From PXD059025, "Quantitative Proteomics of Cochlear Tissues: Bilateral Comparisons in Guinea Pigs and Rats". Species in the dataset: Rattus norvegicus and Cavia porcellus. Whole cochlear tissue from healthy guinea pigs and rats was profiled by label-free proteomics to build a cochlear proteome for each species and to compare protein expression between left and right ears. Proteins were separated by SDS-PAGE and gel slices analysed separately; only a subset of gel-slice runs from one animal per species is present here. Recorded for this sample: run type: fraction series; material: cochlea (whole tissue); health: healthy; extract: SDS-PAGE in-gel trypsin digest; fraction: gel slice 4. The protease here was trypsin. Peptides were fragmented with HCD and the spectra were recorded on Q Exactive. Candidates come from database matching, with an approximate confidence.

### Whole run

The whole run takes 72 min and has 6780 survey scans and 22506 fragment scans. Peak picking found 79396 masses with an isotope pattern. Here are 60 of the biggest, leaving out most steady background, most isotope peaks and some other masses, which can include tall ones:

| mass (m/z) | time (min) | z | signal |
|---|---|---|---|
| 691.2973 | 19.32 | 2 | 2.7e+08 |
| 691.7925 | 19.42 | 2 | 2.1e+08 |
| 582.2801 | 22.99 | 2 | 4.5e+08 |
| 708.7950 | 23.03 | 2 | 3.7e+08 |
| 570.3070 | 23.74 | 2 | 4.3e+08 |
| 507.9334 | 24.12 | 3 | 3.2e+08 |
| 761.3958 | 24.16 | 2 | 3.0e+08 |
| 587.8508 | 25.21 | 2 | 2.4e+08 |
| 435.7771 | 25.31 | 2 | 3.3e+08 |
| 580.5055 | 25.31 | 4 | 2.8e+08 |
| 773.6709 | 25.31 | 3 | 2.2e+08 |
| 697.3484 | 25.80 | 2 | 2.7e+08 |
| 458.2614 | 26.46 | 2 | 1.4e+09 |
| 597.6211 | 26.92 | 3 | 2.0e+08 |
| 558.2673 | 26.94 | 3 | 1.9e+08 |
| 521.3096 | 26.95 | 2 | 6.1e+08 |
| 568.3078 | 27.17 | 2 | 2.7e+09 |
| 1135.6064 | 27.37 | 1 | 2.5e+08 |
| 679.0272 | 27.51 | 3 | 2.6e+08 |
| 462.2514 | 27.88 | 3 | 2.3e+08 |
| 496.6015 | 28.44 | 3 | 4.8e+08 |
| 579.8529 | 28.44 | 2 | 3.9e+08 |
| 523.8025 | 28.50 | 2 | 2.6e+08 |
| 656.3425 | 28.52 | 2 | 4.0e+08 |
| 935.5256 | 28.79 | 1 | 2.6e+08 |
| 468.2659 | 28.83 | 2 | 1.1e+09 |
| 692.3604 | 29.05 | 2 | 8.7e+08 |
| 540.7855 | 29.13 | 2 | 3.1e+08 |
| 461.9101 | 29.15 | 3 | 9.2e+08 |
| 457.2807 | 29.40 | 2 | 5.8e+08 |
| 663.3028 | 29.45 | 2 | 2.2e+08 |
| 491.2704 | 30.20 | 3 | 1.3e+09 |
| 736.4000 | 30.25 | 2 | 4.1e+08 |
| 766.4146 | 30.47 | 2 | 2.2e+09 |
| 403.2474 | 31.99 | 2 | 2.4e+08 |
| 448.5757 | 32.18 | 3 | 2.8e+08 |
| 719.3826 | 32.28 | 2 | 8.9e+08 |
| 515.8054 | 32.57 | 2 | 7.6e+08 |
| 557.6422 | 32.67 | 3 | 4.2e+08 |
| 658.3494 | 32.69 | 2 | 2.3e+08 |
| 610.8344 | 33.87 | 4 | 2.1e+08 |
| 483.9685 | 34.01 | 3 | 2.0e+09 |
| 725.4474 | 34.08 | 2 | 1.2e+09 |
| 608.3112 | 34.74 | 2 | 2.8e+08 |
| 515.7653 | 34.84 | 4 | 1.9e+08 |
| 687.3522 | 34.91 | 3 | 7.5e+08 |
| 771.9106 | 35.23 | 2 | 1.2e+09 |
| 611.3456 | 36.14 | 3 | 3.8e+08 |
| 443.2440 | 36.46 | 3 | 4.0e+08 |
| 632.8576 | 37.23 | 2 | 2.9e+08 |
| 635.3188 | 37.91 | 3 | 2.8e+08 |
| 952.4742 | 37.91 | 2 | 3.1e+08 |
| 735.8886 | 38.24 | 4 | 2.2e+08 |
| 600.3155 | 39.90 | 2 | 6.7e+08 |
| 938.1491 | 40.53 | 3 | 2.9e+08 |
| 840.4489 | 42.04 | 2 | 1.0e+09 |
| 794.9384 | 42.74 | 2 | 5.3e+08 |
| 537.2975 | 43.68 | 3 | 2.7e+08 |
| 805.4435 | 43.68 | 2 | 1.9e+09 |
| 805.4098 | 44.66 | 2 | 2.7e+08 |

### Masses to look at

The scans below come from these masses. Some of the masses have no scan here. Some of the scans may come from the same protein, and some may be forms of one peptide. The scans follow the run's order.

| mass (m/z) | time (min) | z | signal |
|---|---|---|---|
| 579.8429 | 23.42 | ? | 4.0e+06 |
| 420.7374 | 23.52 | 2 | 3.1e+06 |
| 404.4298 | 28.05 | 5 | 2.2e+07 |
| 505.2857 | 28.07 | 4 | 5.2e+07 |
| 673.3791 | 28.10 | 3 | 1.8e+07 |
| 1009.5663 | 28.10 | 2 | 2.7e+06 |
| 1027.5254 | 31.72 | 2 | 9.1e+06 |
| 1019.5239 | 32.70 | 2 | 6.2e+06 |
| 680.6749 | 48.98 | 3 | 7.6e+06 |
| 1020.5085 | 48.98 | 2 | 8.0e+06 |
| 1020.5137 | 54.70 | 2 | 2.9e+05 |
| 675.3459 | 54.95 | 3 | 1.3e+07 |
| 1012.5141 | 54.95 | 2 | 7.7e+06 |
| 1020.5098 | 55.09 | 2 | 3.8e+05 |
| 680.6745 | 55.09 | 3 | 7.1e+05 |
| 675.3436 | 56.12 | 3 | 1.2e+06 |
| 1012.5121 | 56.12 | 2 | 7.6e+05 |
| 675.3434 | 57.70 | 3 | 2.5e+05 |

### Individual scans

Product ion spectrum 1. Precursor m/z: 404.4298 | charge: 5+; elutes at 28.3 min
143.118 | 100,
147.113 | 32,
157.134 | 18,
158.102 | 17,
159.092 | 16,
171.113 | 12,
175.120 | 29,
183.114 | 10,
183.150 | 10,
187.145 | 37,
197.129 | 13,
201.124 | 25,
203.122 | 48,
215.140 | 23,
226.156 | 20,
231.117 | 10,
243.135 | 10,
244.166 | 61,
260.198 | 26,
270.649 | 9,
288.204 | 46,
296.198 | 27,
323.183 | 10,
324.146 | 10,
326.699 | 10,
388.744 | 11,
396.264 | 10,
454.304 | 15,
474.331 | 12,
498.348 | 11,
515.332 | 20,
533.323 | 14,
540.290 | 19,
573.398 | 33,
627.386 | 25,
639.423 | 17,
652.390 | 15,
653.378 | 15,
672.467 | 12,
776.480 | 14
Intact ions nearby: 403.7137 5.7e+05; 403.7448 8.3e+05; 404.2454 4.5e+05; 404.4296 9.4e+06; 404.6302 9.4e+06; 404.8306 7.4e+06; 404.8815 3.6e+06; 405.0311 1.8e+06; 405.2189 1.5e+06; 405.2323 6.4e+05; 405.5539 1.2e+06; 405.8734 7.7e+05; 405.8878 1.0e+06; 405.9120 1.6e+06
Putative peptide: GITGIEDKELWHGKPLPK
Conf.: very likely
Also possible: none
Marked peaks: 147.113 = y1, 244.166 = y2, 454.304 = y4, 639.423 = y6, 776.480 = y7, 388.744 = y7^2, 171.113 = b2, 226.156 = y2-18, 143.118 = a2, 323.183 = int(HGK), 396.264 = int(GKPL), 159.092 = imm. W

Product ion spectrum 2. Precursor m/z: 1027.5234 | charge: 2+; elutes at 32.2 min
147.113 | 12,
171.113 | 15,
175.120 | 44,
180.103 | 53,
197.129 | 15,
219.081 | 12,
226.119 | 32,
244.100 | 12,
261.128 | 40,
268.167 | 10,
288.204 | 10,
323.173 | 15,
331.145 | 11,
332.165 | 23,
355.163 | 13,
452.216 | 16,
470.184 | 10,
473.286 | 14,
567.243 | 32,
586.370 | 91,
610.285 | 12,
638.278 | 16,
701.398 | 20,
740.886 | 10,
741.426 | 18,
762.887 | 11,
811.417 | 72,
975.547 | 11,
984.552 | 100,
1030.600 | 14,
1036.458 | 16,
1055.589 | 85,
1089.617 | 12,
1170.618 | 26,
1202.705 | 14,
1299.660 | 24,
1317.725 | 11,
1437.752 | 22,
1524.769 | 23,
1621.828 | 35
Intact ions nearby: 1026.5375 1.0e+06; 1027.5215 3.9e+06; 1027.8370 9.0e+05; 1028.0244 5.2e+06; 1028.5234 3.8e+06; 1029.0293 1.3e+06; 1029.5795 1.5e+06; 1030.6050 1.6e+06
Putative peptide: IM[Oxidation]ATPPQEDAPSVDIANIR
Conf.: near certain
Also possible: none
Marked peaks: 175.120 = y1, 288.204 = y2, 473.286 = y4, 586.370 = y5, 701.398 = y6, 984.552 = y9, 1055.589 = y10, 1170.618 = y11, 1299.660 = y12, 1524.769 = y14, 762.887 = y14^2, 1621.828 = y15, 811.417 = y15^2, 261.128 = b2, 332.165 = b3, 197.129 = b2-64, 268.167 = b3-64, 219.081 = int(M[Oxidation]A), 226.119 = int(PQ), 323.173 = int(PPQ), 355.163 = int(PQE), 452.216 = int(PPQE), 567.243 = int(PPQED), 638.278 = int(PPQEDA)

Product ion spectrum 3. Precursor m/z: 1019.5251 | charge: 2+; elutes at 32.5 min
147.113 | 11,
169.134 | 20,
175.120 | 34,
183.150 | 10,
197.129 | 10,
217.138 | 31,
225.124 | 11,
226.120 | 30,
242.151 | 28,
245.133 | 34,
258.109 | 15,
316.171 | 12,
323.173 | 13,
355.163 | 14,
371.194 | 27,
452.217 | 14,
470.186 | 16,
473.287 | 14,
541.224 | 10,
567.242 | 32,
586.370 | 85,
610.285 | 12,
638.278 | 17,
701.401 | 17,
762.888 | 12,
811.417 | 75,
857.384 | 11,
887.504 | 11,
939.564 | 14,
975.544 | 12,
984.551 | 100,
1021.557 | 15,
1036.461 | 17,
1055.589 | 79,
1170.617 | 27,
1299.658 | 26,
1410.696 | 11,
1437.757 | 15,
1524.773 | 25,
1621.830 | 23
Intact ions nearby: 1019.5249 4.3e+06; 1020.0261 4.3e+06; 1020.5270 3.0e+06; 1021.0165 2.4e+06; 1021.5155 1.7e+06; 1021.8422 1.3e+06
Relative to scan 2, the neutral mass is about 16.00 Da lighter. The peaks in common include scan 2's y9, y10, y11, y12, y14, y14^2, y15 and y15^2. Shifted by that mass: scan 2's b2 to 245.133, b3 to 316.171.
Putative peptide: IMATPPQEDAPSVDIANIR
Conf.: near certain
Also possible: none
Marked peaks: 175.120 = y1, 473.287 = y4, 586.370 = y5, 701.401 = y6, 887.504 = y8, 984.551 = y9, 1055.589 = y10, 1170.617 = y11, 1299.658 = y12, 1524.773 = y14, 762.888 = y14^2, 1621.830 = y15, 811.417 = y15^2, 245.133 = b2, 316.171 = b3, 1410.696 = y13-17, 217.138 = a2, 226.120 = int(PQ), 258.109 = int(QE), 323.173 = int(PPQ), 355.163 = int(PQE), 452.217 = int(PPQE), 567.242 = int(PPQED), 638.278 = int(PPQEDA)

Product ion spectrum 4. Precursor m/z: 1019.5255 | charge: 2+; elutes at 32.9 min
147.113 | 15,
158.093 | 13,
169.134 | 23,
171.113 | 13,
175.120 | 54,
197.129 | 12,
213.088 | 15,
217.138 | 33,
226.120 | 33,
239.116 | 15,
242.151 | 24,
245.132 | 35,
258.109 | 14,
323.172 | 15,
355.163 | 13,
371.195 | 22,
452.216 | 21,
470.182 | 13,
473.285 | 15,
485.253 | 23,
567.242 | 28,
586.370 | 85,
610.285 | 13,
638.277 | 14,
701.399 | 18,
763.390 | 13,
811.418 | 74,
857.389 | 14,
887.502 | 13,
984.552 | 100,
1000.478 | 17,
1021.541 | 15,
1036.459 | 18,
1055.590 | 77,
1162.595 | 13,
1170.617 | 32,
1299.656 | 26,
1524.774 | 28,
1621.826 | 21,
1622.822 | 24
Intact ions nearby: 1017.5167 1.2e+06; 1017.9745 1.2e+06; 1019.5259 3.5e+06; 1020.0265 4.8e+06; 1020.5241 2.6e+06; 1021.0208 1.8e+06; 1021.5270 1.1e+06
The same precursor as scan 3 and at about the same time. Recurring here: that scan's y8, y9, y10, y11, y12, y14, y15 and y15^2.
Putative peptide: IMATPPQEDAPSVDIANIR
Conf.: near certain
Also possible: none
Marked peaks: 175.120 = y1, 473.285 = y4, 586.370 = y5, 701.399 = y6, 887.502 = y8, 984.552 = y9, 1055.590 = y10, 1170.617 = y11, 1299.656 = y12, 1524.774 = y14, 1621.826 = y15, 811.418 = y15^2, 245.132 = b2, 158.093 = y1-17, 217.138 = a2, 226.120 = int(PQ), 258.109 = int(QE), 323.172 = int(PPQ), 355.163 = int(PQE), 452.216 = int(PPQE), 567.242 = int(PPQED), 638.277 = int(PPQEDA), 1622.822 = y15 isotope

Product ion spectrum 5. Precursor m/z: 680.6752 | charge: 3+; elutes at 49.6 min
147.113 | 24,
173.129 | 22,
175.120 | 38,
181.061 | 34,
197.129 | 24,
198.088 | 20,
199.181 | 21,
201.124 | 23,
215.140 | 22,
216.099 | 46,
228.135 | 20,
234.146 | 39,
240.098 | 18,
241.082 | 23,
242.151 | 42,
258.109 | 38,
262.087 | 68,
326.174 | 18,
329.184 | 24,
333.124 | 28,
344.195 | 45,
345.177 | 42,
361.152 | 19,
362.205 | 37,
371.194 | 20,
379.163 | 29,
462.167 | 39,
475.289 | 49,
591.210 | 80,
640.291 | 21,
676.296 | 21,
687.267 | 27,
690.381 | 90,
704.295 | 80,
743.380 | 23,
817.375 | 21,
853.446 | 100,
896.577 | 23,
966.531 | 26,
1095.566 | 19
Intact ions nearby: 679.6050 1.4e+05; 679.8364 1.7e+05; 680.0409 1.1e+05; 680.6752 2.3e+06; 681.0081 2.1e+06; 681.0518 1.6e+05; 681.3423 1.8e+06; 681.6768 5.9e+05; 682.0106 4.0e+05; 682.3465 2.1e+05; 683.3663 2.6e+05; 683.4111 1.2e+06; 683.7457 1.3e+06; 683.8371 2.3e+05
Putative peptide: NM[Oxidation]AEEIIQEIYSQIQSK
Conf.: near certain
Also possible: none
Marked peaks: 147.113 = y1, 234.146 = y2, 362.205 = y3, 475.289 = y4, 690.381 = y6, 853.446 = y7, 966.531 = y8, 1095.566 = y9, 262.087 = b2, 333.124 = b3, 462.167 = b4, 591.210 = b5, 704.295 = b6, 817.375 = b7, 344.195 = y3-18, 345.177 = y3-17, 198.088 = b2-64, 640.291 = b6-64, 687.267 = b6-17, 676.296 = a6, 216.099 = int(SQ), 240.098 = int(QE-18), 242.151 = int(IQ), 258.109 = int(QE), 329.184 = int(SQI), 361.152 = int(YSQ-18), 371.194 = int(IQE), 379.163 = int(YSQ)

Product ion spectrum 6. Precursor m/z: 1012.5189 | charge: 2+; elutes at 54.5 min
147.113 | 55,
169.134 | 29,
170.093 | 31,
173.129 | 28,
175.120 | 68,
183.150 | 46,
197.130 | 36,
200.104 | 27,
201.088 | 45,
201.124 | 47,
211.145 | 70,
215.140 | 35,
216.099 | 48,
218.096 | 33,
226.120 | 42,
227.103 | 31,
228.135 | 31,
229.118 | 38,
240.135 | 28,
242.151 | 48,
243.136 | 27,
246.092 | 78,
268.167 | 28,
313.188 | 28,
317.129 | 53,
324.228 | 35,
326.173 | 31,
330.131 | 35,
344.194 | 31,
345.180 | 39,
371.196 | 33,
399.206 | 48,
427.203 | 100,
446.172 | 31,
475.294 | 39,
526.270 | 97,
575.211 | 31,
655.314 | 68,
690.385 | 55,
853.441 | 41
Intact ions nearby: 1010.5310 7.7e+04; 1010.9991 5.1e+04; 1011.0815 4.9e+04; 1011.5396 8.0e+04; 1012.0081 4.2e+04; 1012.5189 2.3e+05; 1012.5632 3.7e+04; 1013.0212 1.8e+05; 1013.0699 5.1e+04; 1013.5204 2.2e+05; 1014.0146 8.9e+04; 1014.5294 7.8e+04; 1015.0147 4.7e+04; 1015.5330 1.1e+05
Against scan 5, this peptide measures about 15.98 Da lighter. The peaks in common include scan 5's y1, y4, y6 and y7.
Putative peptide: NMAEEIIQEIYSQIQSK
Conf.: very likely
Also possible: none
Marked peaks: 147.113 = y1, 475.294 = y4, 690.385 = y6, 853.441 = y7, 246.092 = b2, 317.129 = b3, 446.172 = b4, 575.211 = b5, 344.194 = y3-18, 345.180 = y3-17, 218.096 = a2, 330.131 = int(AEE), 371.196 = int(IQE)

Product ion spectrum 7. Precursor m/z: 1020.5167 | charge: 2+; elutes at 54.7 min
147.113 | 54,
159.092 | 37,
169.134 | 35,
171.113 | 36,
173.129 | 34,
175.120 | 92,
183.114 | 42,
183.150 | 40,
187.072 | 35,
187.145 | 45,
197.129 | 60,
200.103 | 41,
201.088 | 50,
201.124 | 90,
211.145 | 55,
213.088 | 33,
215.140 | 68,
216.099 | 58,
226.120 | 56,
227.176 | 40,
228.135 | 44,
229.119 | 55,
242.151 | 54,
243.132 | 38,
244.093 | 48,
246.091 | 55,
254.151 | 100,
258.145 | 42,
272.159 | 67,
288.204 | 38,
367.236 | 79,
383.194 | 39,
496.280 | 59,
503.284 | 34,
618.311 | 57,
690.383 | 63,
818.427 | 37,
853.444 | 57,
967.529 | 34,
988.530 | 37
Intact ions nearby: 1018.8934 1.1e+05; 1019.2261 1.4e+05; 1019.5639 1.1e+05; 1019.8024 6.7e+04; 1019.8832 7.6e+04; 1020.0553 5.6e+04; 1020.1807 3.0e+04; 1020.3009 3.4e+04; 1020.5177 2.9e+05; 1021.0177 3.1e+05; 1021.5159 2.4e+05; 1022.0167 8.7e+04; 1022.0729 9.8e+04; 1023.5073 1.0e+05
Same neutral mass as scan 5, in a different charge state, but 5 min later. The peaks in common include that scan's y1, y6 and y7.
Putative peptide: NM[Oxidation]AEEIIQEIYSQIQSK
Conf.: toss-up
Also possible: none
Marked peaks: 147.113 = y1, 690.383 = y6, 853.444 = y7

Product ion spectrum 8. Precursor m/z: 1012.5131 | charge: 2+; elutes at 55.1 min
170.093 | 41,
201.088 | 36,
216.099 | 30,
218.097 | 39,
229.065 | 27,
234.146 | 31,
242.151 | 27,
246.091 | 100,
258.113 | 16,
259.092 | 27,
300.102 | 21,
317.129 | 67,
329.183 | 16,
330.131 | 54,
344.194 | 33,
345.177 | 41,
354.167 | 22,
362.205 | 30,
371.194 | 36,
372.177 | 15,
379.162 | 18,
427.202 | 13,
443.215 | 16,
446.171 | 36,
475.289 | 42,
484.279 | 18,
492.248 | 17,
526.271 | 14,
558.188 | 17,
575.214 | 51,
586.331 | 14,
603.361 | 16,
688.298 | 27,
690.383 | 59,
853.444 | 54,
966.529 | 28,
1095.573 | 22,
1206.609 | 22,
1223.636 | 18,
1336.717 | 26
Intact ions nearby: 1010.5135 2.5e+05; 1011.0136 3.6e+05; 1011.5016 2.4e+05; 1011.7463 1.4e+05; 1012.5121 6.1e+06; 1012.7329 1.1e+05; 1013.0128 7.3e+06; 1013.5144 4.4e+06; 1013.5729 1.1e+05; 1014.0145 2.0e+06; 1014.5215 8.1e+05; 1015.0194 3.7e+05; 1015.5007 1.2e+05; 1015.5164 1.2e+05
The same precursor as scan 6. The peaks in common include that scan's b2, b3, b4, b5, y4, y6 and y7.
Putative peptide: NMAEEIIQEIYSQIQSK
Conf.: near certain
Also possible: none
Marked peaks: 234.146 = y2, 362.205 = y3, 475.289 = y4, 690.383 = y6, 853.444 = y7, 966.529 = y8, 1095.573 = y9, 1223.636 = y10, 1336.717 = y11, 246.091 = b2, 317.129 = b3, 446.171 = b4, 575.214 = b5, 688.298 = b6, 344.194 = y3-18, 345.177 = y3-17, 1206.609 = y10-17, 229.065 = b2-17, 300.102 = b3-17, 558.188 = b5-17, 218.097 = a2, 201.088 = int(AE), 216.099 = int(SQ), 242.151 = int(IQ), 259.092 = int(EE), 329.183 = int(SQI), 330.131 = int(AEE), 354.167 = int(EEI-18), 371.194 = int(IQE), 372.177 = int(EEI), 379.162 = int(YSQ), 443.215 = int(AEEI), 484.279 = int(EIIQ), 492.248 = int(IYSQ)

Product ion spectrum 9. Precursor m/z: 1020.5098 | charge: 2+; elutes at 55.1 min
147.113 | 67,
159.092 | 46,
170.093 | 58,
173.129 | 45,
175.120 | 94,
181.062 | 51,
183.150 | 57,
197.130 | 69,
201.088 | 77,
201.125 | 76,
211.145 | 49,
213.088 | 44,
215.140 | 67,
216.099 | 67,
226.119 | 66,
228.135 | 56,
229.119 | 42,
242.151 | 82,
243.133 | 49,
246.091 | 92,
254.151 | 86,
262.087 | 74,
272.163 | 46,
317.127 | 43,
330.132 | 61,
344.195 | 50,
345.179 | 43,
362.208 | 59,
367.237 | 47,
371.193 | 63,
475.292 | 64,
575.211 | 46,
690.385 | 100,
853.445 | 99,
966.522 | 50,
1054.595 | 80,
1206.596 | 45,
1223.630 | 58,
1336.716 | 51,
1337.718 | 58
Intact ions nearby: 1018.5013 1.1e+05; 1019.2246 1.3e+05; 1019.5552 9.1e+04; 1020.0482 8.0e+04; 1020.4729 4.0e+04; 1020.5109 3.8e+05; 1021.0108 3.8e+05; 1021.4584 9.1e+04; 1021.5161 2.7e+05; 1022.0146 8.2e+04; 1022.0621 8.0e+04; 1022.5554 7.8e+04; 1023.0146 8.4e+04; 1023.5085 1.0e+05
Same neutral mass as scan 5, in a different charge state, but 6 min later. Recurring here: that scan's b2, y1, y3, y4, y6, y7 and y8.
Putative peptide: NM[Oxidation]AEEIIQEIYSQIQSK
Conf.: near certain
Also possible: none
Marked peaks: 147.113 = y1, 362.208 = y3, 475.292 = y4, 690.385 = y6, 853.445 = y7, 966.522 = y8, 1223.630 = y10, 1336.716 = y11, 262.087 = b2, 344.195 = y3-18, 345.179 = y3-17, 1206.596 = y10-17, 330.132 = int(AEE), 371.193 = int(IQE), 1337.718 = y11 isotope

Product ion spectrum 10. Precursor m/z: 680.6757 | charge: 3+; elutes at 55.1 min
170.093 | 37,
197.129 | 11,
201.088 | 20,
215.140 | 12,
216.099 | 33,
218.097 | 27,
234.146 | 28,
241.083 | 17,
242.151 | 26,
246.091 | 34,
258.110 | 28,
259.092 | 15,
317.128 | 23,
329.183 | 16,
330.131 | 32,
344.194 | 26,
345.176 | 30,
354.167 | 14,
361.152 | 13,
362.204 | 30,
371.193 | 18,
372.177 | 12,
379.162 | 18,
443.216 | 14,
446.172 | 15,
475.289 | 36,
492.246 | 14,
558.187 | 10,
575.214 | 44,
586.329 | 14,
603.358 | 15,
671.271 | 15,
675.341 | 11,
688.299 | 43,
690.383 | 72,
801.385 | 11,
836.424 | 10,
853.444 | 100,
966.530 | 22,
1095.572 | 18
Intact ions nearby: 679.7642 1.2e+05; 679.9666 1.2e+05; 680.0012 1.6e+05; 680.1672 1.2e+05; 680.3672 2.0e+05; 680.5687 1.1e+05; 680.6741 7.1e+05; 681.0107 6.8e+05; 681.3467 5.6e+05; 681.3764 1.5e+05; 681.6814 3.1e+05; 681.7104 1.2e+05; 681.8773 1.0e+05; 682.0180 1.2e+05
Same neutral mass as scan 9, at another charge and at about the same time. The peaks in common include that scan's y3, y4, y6, y7 and y8.
Putative peptide: NM[Oxidation]AEEIIQEIYSQIQSK
Conf.: very likely
Also possible: none
Marked peaks: 234.146 = y2, 362.204 = y3, 475.289 = y4, 690.383 = y6, 853.444 = y7, 966.530 = y8, 1095.572 = y9, 344.194 = y3-18, 345.176 = y3-17, 836.424 = y7-17, 329.183 = int(SQI), 330.131 = int(AEE), 354.167 = int(EEI-18), 361.152 = int(YSQ-18), 371.193 = int(IQE), 372.177 = int(EEI), 379.162 = int(YSQ), 443.216 = int(AEEI), 492.246 = int(IYSQ)

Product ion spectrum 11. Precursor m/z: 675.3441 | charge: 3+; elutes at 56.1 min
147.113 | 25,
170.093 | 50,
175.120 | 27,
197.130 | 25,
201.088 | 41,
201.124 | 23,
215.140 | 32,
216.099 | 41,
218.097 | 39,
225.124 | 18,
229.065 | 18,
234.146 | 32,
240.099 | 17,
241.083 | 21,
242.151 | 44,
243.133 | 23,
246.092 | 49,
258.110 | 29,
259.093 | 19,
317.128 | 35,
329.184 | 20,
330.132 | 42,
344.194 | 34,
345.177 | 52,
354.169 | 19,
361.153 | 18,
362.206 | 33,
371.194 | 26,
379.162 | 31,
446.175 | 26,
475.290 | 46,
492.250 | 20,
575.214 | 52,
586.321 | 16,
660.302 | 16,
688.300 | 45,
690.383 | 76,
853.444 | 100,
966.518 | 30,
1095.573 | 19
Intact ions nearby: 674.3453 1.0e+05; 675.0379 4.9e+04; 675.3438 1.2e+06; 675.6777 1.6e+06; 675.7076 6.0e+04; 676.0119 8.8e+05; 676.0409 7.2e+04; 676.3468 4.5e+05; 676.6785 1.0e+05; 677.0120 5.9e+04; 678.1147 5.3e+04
Same neutral mass as scan 8, at another charge. Shared peaks include scan 8's b6, y2, y3, y4, y6, y7, y8 and y9.
Putative peptide: NMAEEIIQEIYSQIQSK
Conf.: near certain
Also possible: none
Marked peaks: 147.113 = y1, 234.146 = y2, 362.206 = y3, 475.290 = y4, 690.383 = y6, 853.444 = y7, 966.518 = y8, 1095.573 = y9, 246.092 = b2, 317.128 = b3, 446.175 = b4, 575.214 = b5, 688.300 = b6, 344.194 = y3-18, 345.177 = y3-17, 586.321 = y5-17, 229.065 = b2-17, 218.097 = a2, 660.302 = a6, 201.088 = int(AE), 215.140 = int(EI-28), 216.099 = int(SQ), 225.124 = int(EI-18), 240.099 = int(QE-18), 241.083 = int(EE-18), 242.151 = int(IQ), 243.133 = int(EI), 258.110 = int(QE), 259.093 = int(EE), 329.184 = int(SQI), 330.132 = int(AEE), 361.153 = int(YSQ-18), 371.194 = int(IQE), 379.162 = int(YSQ), 492.250 = int(IYSQ)

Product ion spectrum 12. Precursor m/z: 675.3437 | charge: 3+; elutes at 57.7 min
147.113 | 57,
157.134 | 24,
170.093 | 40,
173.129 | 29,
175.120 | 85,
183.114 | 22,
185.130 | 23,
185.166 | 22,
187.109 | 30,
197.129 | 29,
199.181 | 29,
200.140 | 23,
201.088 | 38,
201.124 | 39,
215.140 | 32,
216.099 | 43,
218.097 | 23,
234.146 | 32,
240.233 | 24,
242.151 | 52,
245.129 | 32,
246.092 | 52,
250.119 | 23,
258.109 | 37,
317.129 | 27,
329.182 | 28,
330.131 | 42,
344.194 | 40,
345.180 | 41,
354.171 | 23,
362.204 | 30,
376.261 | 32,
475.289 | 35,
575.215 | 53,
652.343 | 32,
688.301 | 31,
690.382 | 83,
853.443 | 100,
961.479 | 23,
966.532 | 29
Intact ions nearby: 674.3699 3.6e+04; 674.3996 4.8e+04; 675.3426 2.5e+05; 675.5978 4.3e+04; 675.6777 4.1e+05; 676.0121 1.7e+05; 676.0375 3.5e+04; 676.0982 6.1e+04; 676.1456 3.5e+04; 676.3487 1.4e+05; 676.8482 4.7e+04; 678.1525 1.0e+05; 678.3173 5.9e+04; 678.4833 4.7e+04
The same precursor as scan 11, but 2 min later. Shared peaks include scan 11's b6, y1, y2, y3, y4, y6, y7 and y8.
Putative peptide: NMAEEIIQEIYSQIQSK
Conf.: near certain
Also possible: none
Marked peaks: 147.113 = y1, 234.146 = y2, 362.204 = y3, 475.289 = y4, 690.382 = y6, 853.443 = y7, 966.532 = y8, 246.092 = b2, 317.129 = b3, 575.215 = b5, 688.301 = b6, 344.194 = y3-18, 345.180 = y3-17, 218.097 = a2, 201.088 = int(AE), 216.099 = int(SQ), 242.151 = int(IQ), 258.109 = int(QE), 329.182 = int(SQI), 330.131 = int(AEE)

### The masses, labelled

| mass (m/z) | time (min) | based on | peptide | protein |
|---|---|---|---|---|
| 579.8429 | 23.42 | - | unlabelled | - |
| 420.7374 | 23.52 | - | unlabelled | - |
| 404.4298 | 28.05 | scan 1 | GITGIEDKELWHGKPLPK | TKT |
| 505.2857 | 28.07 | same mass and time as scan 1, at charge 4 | GITGIEDKELWHGKPLPK | TKT |
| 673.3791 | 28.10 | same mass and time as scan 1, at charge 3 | GITGIEDKELWHGKPLPK | TKT |
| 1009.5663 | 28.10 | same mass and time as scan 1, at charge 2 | GITGIEDKELWHGKPLPK | TKT |
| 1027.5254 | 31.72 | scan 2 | IM[Oxidation]ATPPQEDAPSVDIANIR | TKT |
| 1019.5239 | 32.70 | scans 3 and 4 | IMATPPQEDAPSVDIANIR | TKT |
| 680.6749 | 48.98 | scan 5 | NM[Oxidation]AEEIIQEIYSQIQSK | TKT |
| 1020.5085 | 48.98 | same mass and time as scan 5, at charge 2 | NM[Oxidation]AEEIIQEIYSQIQSK | TKT |
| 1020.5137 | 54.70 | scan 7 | NM[Oxidation]AEEIIQEIYSQIQSK (uncertain) | TKT, if the peptide is right |
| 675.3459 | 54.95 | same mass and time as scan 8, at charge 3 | NMAEEIIQEIYSQIQSK | TKT |
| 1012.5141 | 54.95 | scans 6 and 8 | NMAEEIIQEIYSQIQSK | TKT |
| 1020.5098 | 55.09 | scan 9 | NM[Oxidation]AEEIIQEIYSQIQSK | TKT |
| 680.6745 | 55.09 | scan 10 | NM[Oxidation]AEEIIQEIYSQIQSK | TKT |
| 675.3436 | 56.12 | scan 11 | NMAEEIIQEIYSQIQSK | TKT |
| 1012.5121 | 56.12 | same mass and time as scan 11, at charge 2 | NMAEEIIQEIYSQIQSK | TKT |
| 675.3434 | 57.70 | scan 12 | NMAEEIIQEIYSQIQSK | TKT |

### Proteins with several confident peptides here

- Scans 1, 2, 3, 4, 5, 6, 8, 9, 10, 11 and 12: 3 peptides of transketolase (TKT, H0UT42). These scans cover residues 216-250 and 253-271 of its 592 residues. Scan 7 may belong here too.